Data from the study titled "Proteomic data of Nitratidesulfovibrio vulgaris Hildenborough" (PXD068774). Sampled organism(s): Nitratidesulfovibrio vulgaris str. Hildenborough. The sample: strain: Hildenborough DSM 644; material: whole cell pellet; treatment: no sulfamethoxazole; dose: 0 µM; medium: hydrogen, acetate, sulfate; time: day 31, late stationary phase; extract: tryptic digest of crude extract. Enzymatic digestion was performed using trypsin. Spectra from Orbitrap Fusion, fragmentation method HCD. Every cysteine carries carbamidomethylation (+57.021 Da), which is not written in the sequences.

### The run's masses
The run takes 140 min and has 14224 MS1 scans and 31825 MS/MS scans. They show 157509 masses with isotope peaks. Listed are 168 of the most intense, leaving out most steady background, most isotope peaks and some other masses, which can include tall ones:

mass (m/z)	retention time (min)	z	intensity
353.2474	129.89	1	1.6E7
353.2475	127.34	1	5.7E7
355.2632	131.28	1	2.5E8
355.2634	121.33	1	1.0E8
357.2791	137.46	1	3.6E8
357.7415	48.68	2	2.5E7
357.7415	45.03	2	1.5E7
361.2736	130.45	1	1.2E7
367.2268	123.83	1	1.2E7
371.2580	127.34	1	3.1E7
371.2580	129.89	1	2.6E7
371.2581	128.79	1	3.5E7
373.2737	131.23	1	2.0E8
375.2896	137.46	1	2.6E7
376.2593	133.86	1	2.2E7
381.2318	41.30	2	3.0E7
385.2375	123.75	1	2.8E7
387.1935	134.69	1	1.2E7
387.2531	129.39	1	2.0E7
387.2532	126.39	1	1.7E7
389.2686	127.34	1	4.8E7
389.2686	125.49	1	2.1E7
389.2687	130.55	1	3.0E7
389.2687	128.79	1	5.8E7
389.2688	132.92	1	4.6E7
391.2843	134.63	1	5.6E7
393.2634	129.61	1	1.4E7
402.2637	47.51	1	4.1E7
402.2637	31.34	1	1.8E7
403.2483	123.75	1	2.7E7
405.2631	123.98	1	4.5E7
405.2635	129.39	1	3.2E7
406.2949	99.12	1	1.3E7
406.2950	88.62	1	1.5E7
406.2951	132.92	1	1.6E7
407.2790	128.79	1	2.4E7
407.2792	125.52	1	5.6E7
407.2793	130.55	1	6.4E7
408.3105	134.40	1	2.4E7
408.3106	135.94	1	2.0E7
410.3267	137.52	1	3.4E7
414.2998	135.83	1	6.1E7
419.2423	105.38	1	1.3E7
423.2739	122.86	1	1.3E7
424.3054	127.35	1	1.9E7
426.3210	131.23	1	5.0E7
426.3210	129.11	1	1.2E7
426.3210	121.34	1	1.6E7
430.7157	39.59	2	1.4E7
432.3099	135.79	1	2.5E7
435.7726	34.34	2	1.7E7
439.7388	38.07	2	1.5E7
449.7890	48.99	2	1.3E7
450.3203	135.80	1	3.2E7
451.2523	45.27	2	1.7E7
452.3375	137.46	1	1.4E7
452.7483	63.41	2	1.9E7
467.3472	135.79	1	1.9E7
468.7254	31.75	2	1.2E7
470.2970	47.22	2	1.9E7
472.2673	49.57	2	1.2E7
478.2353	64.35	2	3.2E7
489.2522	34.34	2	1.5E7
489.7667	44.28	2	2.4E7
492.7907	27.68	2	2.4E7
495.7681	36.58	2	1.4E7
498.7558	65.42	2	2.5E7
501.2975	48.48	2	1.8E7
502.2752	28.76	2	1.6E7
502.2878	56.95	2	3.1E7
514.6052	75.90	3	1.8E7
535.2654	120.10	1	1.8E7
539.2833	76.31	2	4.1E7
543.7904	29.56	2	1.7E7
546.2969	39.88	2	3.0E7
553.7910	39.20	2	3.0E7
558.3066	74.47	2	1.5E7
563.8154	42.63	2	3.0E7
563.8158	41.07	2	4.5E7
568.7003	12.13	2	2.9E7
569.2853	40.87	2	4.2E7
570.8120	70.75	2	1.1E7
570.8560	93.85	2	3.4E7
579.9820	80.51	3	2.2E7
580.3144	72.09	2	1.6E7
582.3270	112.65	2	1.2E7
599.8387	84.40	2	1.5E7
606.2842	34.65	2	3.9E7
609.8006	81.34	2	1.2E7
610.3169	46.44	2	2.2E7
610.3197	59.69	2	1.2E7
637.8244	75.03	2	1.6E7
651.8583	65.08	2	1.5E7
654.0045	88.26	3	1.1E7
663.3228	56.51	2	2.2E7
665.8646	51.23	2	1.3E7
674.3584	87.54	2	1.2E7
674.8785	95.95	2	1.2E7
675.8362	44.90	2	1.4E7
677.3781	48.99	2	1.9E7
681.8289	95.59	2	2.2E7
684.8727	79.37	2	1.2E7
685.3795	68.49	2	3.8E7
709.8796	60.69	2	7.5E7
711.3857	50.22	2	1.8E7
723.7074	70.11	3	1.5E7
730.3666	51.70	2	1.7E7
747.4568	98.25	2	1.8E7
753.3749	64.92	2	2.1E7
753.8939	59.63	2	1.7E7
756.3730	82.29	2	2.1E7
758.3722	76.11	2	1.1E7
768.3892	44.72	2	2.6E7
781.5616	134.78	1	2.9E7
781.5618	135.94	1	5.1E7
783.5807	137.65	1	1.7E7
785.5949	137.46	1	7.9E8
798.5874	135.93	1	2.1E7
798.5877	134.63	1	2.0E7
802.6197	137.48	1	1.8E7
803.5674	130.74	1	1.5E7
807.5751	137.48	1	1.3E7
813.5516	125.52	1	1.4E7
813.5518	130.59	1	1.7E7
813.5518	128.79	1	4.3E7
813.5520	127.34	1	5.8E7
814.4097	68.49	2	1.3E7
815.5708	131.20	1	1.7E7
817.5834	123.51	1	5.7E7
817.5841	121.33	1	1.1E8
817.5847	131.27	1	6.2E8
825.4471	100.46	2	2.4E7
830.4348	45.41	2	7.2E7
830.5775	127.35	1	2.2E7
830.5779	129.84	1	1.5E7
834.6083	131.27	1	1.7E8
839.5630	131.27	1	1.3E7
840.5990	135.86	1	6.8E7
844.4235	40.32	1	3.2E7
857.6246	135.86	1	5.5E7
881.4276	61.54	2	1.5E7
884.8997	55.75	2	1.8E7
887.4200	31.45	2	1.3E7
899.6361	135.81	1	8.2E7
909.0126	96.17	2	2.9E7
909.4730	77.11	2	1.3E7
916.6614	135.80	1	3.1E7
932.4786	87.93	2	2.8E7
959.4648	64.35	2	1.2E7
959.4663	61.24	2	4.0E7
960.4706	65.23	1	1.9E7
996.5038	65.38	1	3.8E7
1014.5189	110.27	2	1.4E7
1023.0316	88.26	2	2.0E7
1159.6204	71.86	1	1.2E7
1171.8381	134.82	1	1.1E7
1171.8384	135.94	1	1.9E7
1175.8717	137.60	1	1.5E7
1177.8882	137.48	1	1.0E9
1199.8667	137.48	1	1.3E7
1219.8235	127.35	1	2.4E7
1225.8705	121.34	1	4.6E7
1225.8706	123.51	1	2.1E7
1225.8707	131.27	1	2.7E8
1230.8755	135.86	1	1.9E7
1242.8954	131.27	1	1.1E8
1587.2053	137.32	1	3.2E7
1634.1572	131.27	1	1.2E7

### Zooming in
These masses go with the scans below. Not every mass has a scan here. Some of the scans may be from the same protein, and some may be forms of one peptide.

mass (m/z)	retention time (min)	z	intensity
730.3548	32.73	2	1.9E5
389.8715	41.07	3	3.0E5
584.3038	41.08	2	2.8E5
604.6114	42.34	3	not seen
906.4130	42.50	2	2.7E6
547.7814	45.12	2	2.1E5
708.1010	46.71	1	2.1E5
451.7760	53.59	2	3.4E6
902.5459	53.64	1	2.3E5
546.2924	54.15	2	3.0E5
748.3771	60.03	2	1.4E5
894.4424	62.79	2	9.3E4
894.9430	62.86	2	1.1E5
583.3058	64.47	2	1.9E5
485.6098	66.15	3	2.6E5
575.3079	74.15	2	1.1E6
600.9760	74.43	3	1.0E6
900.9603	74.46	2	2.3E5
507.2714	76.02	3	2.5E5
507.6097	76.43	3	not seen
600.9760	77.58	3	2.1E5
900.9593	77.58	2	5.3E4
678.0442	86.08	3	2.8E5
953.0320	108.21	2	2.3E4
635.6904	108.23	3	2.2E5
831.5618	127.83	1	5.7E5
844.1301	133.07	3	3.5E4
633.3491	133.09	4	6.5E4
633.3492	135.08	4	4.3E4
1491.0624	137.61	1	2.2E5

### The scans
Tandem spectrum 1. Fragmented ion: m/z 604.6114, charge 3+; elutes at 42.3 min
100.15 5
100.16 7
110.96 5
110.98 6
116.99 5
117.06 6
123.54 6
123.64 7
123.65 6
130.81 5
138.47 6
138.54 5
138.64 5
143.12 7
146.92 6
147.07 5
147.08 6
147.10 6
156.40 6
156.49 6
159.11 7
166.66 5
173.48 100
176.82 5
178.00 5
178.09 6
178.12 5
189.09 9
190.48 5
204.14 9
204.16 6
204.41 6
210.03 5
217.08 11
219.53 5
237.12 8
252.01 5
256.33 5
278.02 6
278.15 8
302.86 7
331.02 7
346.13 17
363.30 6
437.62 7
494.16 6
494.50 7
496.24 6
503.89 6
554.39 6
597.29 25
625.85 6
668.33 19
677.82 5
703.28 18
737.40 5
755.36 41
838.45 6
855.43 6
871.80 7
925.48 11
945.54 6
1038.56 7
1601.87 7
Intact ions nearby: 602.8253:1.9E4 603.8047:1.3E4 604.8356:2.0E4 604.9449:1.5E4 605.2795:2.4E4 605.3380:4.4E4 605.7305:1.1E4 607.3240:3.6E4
Best match: SEELEDPASVSATYEGK (0.99)
Source protein: Conserved domain protein (DVU_0949, Q72DI0)
Fragment matches:
755.36 → y_7
597.29 → y_5
668.33 → y_6
703.28 → b_6
346.13 → b_3
217.08 → b_2
204.14 → y_2
189.09 → a_2
496.24 → y_4

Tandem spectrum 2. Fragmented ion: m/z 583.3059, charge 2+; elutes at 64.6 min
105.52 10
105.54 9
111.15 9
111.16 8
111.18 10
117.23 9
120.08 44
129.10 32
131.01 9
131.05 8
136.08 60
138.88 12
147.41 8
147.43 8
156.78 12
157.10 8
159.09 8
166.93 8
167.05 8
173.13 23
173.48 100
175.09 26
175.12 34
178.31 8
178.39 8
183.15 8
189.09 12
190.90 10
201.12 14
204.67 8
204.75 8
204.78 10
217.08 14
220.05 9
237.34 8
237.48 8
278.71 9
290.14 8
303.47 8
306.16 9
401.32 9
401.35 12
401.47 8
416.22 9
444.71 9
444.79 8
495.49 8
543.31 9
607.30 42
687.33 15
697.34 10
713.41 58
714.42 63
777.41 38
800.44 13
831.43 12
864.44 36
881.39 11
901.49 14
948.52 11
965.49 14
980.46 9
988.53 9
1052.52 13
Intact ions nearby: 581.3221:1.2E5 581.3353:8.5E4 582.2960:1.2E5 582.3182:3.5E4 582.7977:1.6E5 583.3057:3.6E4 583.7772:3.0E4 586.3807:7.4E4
Best match: LSTSGLWM[+15.9949]VR (0.98)
Source protein: Conserved domain protein (DVU_0949, Q72DI0)
Fragment matches:
713.41 → y_6-CH4SO
607.30 → y_4
777.41 → y_6
864.44 → y_7
175.12 → y_1
173.13 → a_2
965.49 → y_8
201.12 → b_2
901.49 → y_8-CH4SO
800.44 → y_7-CH4SO
1052.52 → y_9
543.31 → y_4-CH4SO
988.53 → y_9-CH4SO
159.09 → immonium W

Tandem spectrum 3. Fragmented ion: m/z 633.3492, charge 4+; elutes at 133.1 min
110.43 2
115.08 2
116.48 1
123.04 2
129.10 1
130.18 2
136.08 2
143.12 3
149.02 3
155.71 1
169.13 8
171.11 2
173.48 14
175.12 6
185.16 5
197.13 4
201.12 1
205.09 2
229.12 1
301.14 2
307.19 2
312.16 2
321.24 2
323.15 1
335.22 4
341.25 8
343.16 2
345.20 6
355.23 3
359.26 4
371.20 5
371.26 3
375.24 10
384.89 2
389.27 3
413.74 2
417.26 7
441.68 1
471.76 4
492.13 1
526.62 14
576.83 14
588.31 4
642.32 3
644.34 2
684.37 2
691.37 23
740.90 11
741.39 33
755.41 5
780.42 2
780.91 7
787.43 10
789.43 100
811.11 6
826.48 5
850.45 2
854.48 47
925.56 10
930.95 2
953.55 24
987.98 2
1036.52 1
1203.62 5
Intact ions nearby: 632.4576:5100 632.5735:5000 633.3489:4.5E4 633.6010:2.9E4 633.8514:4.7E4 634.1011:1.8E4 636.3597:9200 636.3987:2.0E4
Best match: VAGDRLEIVPVDNPLAARPGDTVR (0.99)
Source protein: Conserved domain protein (DVU_0949, Q72DI0)
Fragment matches:
789.43 → y_15^2
854.48 → b_8
741.39 → b_7
953.55 → b_9
691.37 → y_13^2
576.83 → y_11^2
526.62 → y_15^3
740.90 → y_14^2
787.43 → y_22^3
925.56 → a_9
375.24 → y_3
169.13 → VP-CO internal
780.91 → y_15-NH3^2
811.11 → y_23^3
175.12 → y_1
371.20 → b_7^2
826.48 → a_8
197.13 → VP internal
471.76 → y_9^2
143.12 → a_2
644.34 → y_6
171.11 → b_2
312.16 → PVD internal
780.42 → y_15-H2O^2
384.89 → y_11^3
343.16 → b_4
201.12 → TV internal

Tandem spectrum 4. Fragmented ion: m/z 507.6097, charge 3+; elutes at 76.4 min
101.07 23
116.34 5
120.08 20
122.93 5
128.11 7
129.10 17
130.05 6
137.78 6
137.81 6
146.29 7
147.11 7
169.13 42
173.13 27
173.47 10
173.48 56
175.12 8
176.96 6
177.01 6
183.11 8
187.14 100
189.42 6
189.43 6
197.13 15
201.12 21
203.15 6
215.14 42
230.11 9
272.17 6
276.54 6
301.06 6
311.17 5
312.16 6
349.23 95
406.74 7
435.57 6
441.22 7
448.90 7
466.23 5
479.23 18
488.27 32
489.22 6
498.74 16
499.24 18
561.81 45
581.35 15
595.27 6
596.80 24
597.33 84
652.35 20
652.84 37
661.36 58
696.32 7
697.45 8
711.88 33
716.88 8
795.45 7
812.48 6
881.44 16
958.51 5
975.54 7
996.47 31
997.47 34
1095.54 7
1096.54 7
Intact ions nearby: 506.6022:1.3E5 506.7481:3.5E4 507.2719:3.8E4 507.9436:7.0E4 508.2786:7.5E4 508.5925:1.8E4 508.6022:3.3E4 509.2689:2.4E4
Best match: TLLPVDGKTEGFDK with an M+1 precursor (0.90)
Source protein: Conserved domain protein (DVU_0949, Q72DI0)
Fragment matches:
187.14 → a_2
215.14 → b_2
997.47 → y_9 iso1
996.47 → y_9
596.80 → y_11^2
120.08 → immonium F
499.24 → y_9^2 iso1
129.10 → y_1-H2O
498.74 → y_9^2
881.44 → y_8
197.13 → b_2-H2O
147.11 → y_1
1096.54 → y_10 iso1
1095.54 → y_10
441.22 → y_8^2
696.32 → y_6
312.16 → PVD internal
595.27 → y_5
466.23 → y_4

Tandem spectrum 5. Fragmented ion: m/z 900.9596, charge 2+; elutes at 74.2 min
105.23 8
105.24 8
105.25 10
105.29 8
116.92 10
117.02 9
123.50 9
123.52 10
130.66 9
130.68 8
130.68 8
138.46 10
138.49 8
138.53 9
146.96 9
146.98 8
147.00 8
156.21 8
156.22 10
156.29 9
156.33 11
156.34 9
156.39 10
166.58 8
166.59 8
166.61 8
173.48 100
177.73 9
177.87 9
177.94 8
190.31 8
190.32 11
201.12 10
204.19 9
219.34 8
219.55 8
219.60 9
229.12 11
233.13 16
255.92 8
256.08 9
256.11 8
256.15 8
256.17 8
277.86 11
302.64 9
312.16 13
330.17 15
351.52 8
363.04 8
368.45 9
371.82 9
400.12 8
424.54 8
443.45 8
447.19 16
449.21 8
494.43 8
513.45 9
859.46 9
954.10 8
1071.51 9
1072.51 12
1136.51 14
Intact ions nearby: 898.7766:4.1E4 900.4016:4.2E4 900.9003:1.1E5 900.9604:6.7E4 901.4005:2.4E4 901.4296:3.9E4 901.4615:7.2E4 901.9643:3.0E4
Best match: DITLQADSVFLQHEGK (0.60); alternatively another sequence or form (0.40)
Source protein: Conserved domain protein (DVU_0949, Q72DI0), if the peptide is right
Fragment matches:
330.17 → b_3
312.16 → b_3-H2O
1072.51 → b_10-H2O
229.12 → b_2
201.12 → a_2

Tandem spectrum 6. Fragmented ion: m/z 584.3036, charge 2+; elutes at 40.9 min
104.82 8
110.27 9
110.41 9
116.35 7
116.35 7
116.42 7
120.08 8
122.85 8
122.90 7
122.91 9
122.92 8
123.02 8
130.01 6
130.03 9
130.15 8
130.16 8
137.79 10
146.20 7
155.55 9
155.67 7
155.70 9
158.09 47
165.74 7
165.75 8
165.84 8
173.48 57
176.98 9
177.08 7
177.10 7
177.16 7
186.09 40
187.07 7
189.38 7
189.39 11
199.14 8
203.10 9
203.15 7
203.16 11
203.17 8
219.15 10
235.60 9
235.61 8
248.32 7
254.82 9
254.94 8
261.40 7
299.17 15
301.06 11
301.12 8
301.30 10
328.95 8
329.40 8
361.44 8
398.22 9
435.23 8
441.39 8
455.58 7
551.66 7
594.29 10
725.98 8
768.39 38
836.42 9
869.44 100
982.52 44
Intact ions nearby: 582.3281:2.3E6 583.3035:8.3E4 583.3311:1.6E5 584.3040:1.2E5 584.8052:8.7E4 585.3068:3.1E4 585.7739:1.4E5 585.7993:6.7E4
Best match: NAITSNKYEK (0.90)
Source protein: Conserved domain protein (DVU_0949, Q72DI0)
Fragment matches:
869.44 → y_7
158.09 → a_2
982.52 → y_8
186.09 → b_2
768.39 → y_6
299.17 → b_3
435.23 → y_7^2

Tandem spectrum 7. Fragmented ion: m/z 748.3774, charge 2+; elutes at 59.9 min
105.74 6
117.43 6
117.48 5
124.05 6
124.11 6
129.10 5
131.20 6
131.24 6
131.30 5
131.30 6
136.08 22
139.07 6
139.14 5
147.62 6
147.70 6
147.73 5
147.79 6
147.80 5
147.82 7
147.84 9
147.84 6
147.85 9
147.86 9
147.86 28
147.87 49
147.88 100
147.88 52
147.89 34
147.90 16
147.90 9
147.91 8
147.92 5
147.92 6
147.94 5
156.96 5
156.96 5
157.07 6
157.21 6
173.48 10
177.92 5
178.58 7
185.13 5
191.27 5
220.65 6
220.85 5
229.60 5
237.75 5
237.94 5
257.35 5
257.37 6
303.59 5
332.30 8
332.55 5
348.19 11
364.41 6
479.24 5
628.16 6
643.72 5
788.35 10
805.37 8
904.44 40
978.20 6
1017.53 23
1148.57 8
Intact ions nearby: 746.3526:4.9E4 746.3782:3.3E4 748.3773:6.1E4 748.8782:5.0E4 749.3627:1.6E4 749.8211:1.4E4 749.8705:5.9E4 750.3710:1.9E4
Best match: LAYMLVQDGEGATK (0.90)
Source protein: Arginine biosynthesis bifunctional protein ArgJ (argJ, P62060)
Fragment matches:
904.44 → y_9
1017.53 → y_10
136.08 → immonium Y
348.19 → b_3
788.35 → y_8-NH3
1148.57 → y_11
805.37 → y_8
479.24 → b_4
129.10 → y_1-H2O
185.13 → b_2

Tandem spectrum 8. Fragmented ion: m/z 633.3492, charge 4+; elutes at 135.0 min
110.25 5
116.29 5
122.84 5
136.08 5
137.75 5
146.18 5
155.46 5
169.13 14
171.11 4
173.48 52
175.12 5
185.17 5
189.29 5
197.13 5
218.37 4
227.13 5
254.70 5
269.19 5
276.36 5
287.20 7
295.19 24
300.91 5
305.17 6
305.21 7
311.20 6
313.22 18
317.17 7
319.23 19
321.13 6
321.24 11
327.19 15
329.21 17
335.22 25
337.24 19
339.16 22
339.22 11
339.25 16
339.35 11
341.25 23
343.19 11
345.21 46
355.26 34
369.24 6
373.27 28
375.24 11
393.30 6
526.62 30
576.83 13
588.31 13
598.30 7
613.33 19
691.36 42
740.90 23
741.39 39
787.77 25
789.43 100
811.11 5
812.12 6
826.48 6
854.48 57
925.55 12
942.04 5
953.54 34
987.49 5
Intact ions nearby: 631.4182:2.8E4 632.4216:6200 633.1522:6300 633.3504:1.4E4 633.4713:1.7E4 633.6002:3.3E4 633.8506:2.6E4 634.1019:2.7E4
The same precursor as scan 3, but 2 min later. Recurring here: that scan's y_1, y_3, y_11^2, y_13^2, y_14^2, y_15^2, y_15^3 and y_23^3.
Best match: VAGDRLEIVPVDNPLAARPGDTVR (0.90)
Source protein: Conserved domain protein (DVU_0949, Q72DI0)
Fragment matches:
789.43 → y_15^2
854.48 → b_8
691.36 → y_13^2
741.39 → b_7
953.54 → b_9
526.62 → y_15^3
740.90 → y_14^2
576.83 → y_11^2
925.55 → a_9
375.24 → y_3
826.48 → a_8
811.11 → y_23^3
175.12 → y_1
171.11 → b_2

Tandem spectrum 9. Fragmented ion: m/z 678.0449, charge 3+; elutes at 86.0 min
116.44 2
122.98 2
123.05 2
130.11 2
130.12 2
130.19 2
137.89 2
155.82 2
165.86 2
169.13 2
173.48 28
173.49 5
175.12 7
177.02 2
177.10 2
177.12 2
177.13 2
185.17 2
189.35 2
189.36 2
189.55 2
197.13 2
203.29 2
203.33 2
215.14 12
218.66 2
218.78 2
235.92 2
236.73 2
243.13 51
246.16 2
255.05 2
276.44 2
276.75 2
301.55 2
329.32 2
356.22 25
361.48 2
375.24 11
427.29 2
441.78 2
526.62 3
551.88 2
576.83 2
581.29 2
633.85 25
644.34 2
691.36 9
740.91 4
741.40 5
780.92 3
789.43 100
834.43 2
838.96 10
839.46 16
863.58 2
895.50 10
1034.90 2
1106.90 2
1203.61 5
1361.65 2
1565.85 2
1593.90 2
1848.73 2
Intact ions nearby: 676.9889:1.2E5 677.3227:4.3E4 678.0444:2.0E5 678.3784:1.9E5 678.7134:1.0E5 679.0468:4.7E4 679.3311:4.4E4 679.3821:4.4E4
Compared with scan 3, this peptide measures about 498.25 Da lighter. The peaks in common include that scan's y_1, y_3, y_6, y_11^2, y_13^2, y_14^2 and y_15^2. Moved by the same mass: that scan's b_7 to 243.13 (b_2 here), b_8 to 356.22 (b_3 here).
Best match: LEIVPVDNPLAARPGDTVR (0.99)
Source protein: Conserved domain protein (DVU_0949, Q72DI0)
Fragment matches:
789.43 → y_15^2
243.13 → b_2
633.85 → y_12^2
356.22 → b_3
839.46 → y_16^2 iso1
215.14 → a_2
375.24 → y_3
895.50 → y_17^2
838.96 → y_16^2
691.36 → y_13^2
175.12 → y_1
741.40 → y_14^2 iso1
740.91 → y_14^2
780.92 → y_15-NH3^2
576.83 → y_11^2
169.13 → VP-CO internal
197.13 → VP internal
644.34 → y_6

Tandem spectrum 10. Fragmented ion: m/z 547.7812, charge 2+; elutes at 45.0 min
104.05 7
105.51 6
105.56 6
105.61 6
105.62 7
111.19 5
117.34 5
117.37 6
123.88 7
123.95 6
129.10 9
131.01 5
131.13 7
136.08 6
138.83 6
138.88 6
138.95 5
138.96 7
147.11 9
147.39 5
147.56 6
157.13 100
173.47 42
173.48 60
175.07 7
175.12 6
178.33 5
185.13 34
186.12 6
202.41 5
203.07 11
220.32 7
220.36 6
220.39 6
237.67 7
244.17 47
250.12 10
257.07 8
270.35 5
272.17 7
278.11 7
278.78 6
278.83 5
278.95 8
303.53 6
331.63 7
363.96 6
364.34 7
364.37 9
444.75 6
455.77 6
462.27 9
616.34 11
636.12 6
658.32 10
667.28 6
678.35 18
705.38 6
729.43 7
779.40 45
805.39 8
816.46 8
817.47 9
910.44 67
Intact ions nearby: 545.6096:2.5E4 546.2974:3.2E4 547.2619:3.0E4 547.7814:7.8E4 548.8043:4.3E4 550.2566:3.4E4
Best match: AIMTTDAFPK (0.99)
Source protein: Arginine biosynthesis bifunctional protein ArgJ (argJ, P62060)
Fragment matches:
157.13 → a_2
910.44 → y_8
244.17 → y_2
779.40 → y_7
185.13 → b_2
678.35 → y_6
462.27 → y_4
147.11 → y_1
129.10 → y_1-H2O
104.05 → immonium M

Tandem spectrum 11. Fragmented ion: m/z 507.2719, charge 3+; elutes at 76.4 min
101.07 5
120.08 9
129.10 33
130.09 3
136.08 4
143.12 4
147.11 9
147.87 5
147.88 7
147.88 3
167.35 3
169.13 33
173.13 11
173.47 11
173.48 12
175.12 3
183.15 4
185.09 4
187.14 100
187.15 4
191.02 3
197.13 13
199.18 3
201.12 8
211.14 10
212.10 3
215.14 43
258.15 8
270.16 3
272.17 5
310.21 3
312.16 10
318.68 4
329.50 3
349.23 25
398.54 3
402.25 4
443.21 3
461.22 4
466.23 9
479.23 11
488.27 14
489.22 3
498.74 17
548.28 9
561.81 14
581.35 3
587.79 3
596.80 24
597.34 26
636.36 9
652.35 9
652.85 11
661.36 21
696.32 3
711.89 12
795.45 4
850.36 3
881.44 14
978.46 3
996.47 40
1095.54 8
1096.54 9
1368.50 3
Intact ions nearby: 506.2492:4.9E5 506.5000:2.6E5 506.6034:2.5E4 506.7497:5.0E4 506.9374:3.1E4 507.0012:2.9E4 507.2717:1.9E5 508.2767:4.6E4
Best match: TLLPVDGKTEGFDK (0.99)
Source protein: Conserved domain protein (DVU_0949, Q72DI0)
Fragment matches:
187.14 → a_2
215.14 → b_2
996.47 → y_9
129.10 → y_1-H2O
596.80 → y_11^2
498.74 → y_9^2
881.44 → y_8
197.13 → b_2-H2O
211.14 → LP internal
312.16 → PVD internal
548.28 → y_10^2
466.23 → y_4
120.08 → immonium F
147.11 → y_1
1096.54 → y_10 iso1
1095.54 → y_10
183.15 → LP-CO internal
978.46 → y_9-H2O
130.09 → y_1-NH3
696.32 → y_6
587.79 → y_11-H2O^2
310.21 → b_3-H2O

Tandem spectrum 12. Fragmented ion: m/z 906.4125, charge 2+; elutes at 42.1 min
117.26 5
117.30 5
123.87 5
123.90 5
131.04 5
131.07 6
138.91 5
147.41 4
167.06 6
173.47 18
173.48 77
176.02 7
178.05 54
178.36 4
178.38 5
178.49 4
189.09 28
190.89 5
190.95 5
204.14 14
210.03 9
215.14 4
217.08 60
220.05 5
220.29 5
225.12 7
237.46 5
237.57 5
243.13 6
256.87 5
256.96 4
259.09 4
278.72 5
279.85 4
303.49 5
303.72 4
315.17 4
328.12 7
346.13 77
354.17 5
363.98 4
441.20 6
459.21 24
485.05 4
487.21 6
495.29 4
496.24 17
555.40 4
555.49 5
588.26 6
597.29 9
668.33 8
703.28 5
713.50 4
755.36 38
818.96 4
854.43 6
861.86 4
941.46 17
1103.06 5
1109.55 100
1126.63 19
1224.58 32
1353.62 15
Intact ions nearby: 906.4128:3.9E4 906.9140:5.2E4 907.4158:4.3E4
The same neutral mass as scan 1, in a different charge state and at about the same time. The peaks in common include that scan's b_2, b_3, b_6, y_2, y_4, y_5, y_6 and y_7.
Best match: SEELEDPASVSATYEGK (0.99)
Source protein: Conserved domain protein (DVU_0949, Q72DI0)
Fragment matches:
1109.55 → y_11
346.13 → b_3
217.08 → b_2
755.36 → y_7
1224.58 → y_12
189.09 → a_2
459.21 → b_4
941.46 → y_9
496.24 → y_4
1353.62 → y_13
204.14 → y_2
597.29 → y_5
668.33 → y_6
328.12 → b_3-H2O
225.12 → EL-H2O internal
243.13 → EL internal
854.43 → y_8
487.21 → ELED internal
588.26 → b_5
441.20 → b_4-H2O
703.28 → b_6
259.09 → EE internal
315.17 → y_3-H2O
215.14 → EL-CO internal

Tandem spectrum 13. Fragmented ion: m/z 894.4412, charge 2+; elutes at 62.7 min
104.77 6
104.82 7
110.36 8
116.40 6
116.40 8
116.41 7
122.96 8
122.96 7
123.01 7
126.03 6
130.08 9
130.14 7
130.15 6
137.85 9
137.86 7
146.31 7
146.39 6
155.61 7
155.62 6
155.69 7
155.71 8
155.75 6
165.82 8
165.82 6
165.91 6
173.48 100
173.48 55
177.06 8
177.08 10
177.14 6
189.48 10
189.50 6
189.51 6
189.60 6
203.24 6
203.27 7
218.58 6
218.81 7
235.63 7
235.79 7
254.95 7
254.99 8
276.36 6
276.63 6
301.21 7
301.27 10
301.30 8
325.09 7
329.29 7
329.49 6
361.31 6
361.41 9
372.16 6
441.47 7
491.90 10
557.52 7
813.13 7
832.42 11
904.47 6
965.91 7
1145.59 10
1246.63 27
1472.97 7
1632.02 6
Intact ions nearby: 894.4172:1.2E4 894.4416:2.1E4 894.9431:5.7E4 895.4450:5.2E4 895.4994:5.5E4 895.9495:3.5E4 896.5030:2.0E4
Best match: AAGGDGITLEASEADALAR (0.60); alternatively another sequence or form (0.40)
Source protein: Flagellar hook-length control domain protein (DVU_1445, Q72C39), if the peptide is right
Fragment matches:
1246.63 → y_12
832.42 → y_8
1145.59 → y_11
372.16 → b_5

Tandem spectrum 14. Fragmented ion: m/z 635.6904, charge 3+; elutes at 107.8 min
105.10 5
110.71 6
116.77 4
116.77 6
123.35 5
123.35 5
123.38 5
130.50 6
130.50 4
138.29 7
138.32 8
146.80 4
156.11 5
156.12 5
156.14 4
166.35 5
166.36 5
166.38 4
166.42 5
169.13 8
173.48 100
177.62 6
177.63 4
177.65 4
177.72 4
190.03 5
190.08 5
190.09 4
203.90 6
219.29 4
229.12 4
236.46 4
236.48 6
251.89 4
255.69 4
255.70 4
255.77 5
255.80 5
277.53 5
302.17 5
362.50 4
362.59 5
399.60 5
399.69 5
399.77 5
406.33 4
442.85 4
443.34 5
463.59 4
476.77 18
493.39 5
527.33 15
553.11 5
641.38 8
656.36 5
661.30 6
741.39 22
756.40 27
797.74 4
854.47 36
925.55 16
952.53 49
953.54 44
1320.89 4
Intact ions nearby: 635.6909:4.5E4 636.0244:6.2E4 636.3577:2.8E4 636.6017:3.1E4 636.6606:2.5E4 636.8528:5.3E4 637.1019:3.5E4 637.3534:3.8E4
Against scan 3, the neutral mass is about 625.32 Da lighter. Recurring here: that scan's b_7, b_8 and b_9. Moved by the same mass, divided by the ion's charge: scan 3's y_15^2 to 476.77 (y_9^2 here).
Best match: VAGDRLEIVPVDNPLAAR (0.90)
Source protein: Conserved domain protein (DVU_0949, Q72DI0)
Fragment matches:
952.53 → y_9
953.54 → b_9
854.47 → b_8
756.40 → y_7
741.39 → b_7
476.77 → y_9^2
925.55 → a_9
527.33 → y_5
641.38 → y_6

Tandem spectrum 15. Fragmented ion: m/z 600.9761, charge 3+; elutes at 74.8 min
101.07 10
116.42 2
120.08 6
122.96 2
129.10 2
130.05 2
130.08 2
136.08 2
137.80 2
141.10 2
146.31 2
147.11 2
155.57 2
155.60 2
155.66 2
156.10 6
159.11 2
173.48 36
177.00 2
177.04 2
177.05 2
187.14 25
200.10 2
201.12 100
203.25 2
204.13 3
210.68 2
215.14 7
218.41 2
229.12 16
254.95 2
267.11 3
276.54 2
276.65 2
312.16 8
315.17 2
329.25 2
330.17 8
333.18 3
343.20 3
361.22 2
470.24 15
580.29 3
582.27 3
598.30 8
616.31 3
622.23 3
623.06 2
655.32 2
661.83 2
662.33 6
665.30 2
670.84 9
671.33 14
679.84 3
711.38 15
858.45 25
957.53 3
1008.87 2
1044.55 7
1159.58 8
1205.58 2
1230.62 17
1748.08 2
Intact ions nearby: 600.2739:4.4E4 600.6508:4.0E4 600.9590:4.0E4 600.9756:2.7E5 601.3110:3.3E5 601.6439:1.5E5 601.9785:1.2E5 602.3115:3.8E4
Best match: DITLQADSVFLQHEGK (0.99)
Source protein: Conserved domain protein (DVU_0949, Q72DI0)
Fragment matches:
201.12 → a_2
858.45 → y_7
187.14 → IT-CO internal
1230.62 → y_11
229.12 → b_2
470.24 → y_4
711.38 → y_6
671.33 → y_12-NH3^2
101.07 → immonium Q
670.84 → y_12-H2O^2
312.16 → b_3-H2O
598.30 → y_5
1159.58 → y_10
330.17 → b_3
1044.55 → y_9
215.14 → IT internal
120.08 → immonium F
204.13 → y_2
679.84 → y_12^2
333.18 → y_3
957.53 → y_8
267.11 → HE internal
580.29 → y_10^2
343.20 → TLQ internal
200.10 → QA internal
129.10 → y_1-H2O
147.11 → y_1
315.17 → y_3-H2O

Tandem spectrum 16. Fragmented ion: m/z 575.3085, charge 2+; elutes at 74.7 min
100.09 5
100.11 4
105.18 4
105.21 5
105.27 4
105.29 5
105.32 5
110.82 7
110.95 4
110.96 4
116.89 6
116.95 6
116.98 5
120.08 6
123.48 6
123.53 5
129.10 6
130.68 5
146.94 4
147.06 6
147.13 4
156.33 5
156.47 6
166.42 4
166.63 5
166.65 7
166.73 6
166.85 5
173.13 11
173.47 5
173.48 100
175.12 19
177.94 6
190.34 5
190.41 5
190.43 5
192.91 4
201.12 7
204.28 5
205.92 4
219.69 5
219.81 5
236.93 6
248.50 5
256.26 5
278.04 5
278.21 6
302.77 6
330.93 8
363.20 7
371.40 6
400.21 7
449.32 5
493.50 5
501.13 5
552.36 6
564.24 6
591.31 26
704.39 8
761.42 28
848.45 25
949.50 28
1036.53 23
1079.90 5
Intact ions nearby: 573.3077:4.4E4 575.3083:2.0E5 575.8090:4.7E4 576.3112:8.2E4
Compared with scan 2, the neutral mass is about 15.99 Da lighter. Recurring here: scan 2's b_2 and y_1. Shifted by that mass: scan 2's y_4 to 591.31, y_6 to 761.42, y_7 to 848.45, y_8 to 949.50, y_9 to 1036.53.
Best match: LSTSGLWMVR (0.99)
Source protein: Conserved domain protein (DVU_0949, Q72DI0)
Fragment matches:
761.42 → y_6
949.50 → y_8
591.31 → y_4
848.45 → y_7
1036.53 → y_9
175.12 → y_1
173.13 → a_2
704.39 → y_5
201.12 → b_2

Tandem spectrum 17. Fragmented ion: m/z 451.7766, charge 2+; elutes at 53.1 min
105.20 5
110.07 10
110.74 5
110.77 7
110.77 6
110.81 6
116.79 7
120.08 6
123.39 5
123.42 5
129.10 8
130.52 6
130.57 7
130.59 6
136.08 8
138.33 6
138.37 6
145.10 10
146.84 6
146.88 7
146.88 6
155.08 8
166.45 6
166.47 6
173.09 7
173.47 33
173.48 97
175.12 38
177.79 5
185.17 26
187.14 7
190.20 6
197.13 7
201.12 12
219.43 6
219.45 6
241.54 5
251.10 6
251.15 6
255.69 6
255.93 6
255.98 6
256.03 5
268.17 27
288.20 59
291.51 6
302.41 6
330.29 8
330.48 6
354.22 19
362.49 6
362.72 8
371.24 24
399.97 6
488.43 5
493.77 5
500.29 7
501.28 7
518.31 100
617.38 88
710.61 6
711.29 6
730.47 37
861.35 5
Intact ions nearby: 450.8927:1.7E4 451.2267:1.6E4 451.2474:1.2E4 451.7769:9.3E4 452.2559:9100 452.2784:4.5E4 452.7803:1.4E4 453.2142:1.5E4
Best match: ATLVFPVR (0.99)
Source protein: Conserved domain protein (DVU_0949, Q72DI0)
Fragment matches:
518.31 → y_4
617.38 → y_5
175.12 → y_1
730.47 → y_6
268.17 → b_3-H2O
371.24 → y_3
354.22 → y_3-NH3
145.10 → a_2
155.08 → b_2-H2O
197.13 → PV internal
501.28 → y_4-NH3
173.09 → b_2
120.08 → immonium F

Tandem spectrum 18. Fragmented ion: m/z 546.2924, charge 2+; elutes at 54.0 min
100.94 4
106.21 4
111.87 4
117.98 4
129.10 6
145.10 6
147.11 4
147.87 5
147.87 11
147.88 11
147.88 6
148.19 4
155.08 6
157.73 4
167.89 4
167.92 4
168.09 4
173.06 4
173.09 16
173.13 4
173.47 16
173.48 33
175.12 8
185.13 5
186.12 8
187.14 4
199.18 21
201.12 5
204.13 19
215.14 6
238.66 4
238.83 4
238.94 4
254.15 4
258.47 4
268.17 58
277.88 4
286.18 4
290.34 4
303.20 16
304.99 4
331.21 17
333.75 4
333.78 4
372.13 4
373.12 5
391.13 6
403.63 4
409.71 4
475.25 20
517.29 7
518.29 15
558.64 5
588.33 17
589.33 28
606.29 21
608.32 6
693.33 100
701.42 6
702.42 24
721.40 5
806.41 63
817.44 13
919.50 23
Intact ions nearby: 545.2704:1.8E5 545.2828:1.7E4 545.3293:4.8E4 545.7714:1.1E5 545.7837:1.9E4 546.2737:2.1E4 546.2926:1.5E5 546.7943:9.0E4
Best match: ATLLSMGDVGK (0.99)
Source protein: Membrane protein, putative (DVU_1535, Q72BU9)
Fragment matches:
693.33 → y_7
806.41 → y_8
268.17 → b_3-H2O
919.50 → y_9
606.29 → y_6
475.25 → y_5
204.13 → y_2
303.20 → y_3
173.09 → b_2
186.12 → y_2-H2O
215.14 → TL internal
155.08 → b_2-H2O
129.10 → y_1-H2O
145.10 → a_2
391.13 → SMGD internal
201.12 → LS internal
187.14 → TL-CO internal
286.18 → b_3
173.06 → GD internal
173.13 → LS-CO internal
147.11 → y_1

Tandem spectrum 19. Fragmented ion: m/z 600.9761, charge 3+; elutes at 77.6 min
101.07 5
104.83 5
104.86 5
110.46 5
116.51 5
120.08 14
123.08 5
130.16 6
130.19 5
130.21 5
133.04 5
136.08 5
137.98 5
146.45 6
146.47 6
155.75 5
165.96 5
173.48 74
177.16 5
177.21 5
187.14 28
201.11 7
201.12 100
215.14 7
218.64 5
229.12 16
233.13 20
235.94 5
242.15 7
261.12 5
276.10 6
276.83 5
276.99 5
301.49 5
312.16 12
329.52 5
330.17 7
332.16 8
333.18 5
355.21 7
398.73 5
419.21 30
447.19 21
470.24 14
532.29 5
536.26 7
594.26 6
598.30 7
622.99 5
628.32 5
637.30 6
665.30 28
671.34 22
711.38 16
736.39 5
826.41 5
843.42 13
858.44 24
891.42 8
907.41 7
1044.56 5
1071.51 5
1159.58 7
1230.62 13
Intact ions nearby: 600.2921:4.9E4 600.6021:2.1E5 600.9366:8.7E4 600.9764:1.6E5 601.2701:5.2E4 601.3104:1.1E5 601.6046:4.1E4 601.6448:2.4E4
The same precursor as scan 15, but 3 min later. The peaks in common include that scan's y_3, y_4, y_5, y_6, y_7, y_9, y_10 and y_11.
Best match: DITLQADSVFLQHEGK (0.99)
Source protein: Conserved domain protein (DVU_0949, Q72DI0)
Fragment matches:
201.12 → a_2
858.44 → y_7
229.12 → b_2
711.38 → y_6
470.24 → y_4
120.08 → immonium F
1230.62 → y_11
312.16 → b_3-H2O
330.17 → b_3
1159.58 → y_10
598.30 → y_5
1044.56 → y_9
101.07 → immonium Q
736.39 → y_13^2
333.18 → y_3

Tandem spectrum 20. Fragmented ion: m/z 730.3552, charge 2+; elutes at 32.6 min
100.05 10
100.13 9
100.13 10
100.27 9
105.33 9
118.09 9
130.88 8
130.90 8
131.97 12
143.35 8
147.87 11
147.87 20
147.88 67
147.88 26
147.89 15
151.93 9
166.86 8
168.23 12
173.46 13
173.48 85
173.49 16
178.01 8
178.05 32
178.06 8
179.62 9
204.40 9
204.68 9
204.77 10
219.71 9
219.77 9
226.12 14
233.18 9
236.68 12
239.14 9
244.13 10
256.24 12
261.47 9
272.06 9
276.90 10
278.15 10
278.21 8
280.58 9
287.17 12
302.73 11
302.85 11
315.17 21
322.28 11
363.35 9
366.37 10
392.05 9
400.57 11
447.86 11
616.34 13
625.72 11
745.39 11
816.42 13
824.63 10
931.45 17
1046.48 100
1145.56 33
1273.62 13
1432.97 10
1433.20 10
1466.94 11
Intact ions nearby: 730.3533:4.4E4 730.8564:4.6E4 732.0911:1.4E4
Best match: VSGAVDDAEAEAVAR (0.99)
Source protein: Arginine biosynthesis bifunctional protein ArgJ (argJ, P62060)
Fragment matches:
1046.48 → y_10
1145.56 → y_11
315.17 → b_4
931.45 → y_9
226.12 → b_3-H2O
816.42 → y_8
1273.62 → y_13
616.34 → y_6
287.17 → a_4
745.39 → y_7
244.13 → b_3

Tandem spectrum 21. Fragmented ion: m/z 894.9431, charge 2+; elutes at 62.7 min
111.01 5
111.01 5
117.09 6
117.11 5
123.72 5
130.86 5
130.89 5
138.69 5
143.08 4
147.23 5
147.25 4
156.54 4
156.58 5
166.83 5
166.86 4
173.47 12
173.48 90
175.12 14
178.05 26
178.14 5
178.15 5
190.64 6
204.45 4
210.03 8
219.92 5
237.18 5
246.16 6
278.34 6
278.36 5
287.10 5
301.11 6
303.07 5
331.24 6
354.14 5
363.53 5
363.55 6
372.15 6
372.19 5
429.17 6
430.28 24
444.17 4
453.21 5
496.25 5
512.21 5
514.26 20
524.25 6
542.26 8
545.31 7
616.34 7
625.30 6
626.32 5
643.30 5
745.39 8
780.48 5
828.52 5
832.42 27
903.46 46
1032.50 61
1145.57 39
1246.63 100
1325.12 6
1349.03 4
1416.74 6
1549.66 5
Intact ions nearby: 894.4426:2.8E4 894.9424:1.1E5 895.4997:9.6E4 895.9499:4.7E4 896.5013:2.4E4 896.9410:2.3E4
Best match: AAGGDGITLEASEADALAR with an M+1 precursor (0.99)
Source protein: Flagellar hook-length control domain protein (DVU_1445, Q72C39)
Fragment matches:
1246.63 → y_12
1032.50 → y_10
903.46 → y_9
1145.57 → y_11
832.42 → y_8
430.28 → y_4
514.26 → a_7
175.12 → y_1
745.39 → y_7
542.26 → b_7
545.31 → y_5
616.34 → y_6
1416.74 → y_14
429.17 → b_6
524.25 → b_7-H2O
625.30 → b_8-H2O
301.11 → AGGD internal
246.16 → y_2
372.15 → b_5
287.10 → GGDG internal
354.14 → b_5-H2O
643.30 → b_8
143.08 → b_2

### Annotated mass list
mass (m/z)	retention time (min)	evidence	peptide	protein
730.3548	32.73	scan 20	VSGAVDDAEAEAVAR	argJ
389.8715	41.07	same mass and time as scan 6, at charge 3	NAITSNKYEK	Conserved domain protein (Q72DI0)
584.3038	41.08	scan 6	NAITSNKYEK	Conserved domain protein (Q72DI0)
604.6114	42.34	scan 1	SEELEDPASVSATYEGK	Conserved domain protein (Q72DI0)
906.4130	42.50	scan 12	SEELEDPASVSATYEGK	Conserved domain protein (Q72DI0)
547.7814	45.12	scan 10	AIMTTDAFPK	argJ
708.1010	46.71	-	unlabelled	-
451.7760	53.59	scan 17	ATLVFPVR	Conserved domain protein (Q72DI0)
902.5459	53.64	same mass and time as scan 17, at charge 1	ATLVFPVR	Conserved domain protein (Q72DI0)
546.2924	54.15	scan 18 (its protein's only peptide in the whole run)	ATLLSMGDVGK	Membrane protein, putative (Q72BU9) (rests on one peptide)
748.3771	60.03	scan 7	LAYMLVQDGEGATK	argJ
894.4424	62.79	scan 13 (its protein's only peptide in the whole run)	AAGGDGITLEASEADALAR (uncertain)	Flagellar hook-length control domain protein (Q72C39), if the peptide is right (rests on one peptide)
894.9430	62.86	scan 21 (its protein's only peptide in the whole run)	AAGGDGITLEASEADALAR with an M+1 precursor	Flagellar hook-length control domain protein (Q72C39) (rests on one peptide)
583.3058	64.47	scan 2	LSTSGLWM[+15.9949]VR	Conserved domain protein (Q72DI0)
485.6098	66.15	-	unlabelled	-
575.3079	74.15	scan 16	LSTSGLWMVR	Conserved domain protein (Q72DI0)
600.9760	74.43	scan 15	DITLQADSVFLQHEGK	Conserved domain protein (Q72DI0)
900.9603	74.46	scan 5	DITLQADSVFLQHEGK (uncertain)	Conserved domain protein (Q72DI0), if the peptide is right
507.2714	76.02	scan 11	TLLPVDGKTEGFDK	Conserved domain protein (Q72DI0)
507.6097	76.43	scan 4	TLLPVDGKTEGFDK with an M+1 precursor	Conserved domain protein (Q72DI0)
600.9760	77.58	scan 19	DITLQADSVFLQHEGK	Conserved domain protein (Q72DI0)
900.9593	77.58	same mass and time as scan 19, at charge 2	DITLQADSVFLQHEGK	Conserved domain protein (Q72DI0)
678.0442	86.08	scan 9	LEIVPVDNPLAARPGDTVR	Conserved domain protein (Q72DI0)
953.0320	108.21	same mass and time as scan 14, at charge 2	VAGDRLEIVPVDNPLAAR	Conserved domain protein (Q72DI0)
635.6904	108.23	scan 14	VAGDRLEIVPVDNPLAAR	Conserved domain protein (Q72DI0)
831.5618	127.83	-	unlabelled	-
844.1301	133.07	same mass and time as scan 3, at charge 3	VAGDRLEIVPVDNPLAARPGDTVR	Conserved domain protein (Q72DI0)
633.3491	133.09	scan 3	VAGDRLEIVPVDNPLAARPGDTVR	Conserved domain protein (Q72DI0)
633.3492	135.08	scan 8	VAGDRLEIVPVDNPLAARPGDTVR	Conserved domain protein (Q72DI0)
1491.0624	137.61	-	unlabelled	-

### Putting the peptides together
- Scans 1, 2, 3, 4, 6, 8, 9, 11, 12, 14, 15, 16, 17 and 19: 9 peptides of Conserved domain protein (DVU_0949, Q72DI0). These scans cover residues 54-86, 123-132, 136-173, 218-227 and 246-253 of its 253 residues. Scan 5 may belong here too.
- Scans 7, 10 and 20: 3 peptides of Arginine biosynthesis bifunctional protein ArgJ (argJ, P62060). These scans cover residues 142-151, 256-269 and 275-289 of its 393 residues.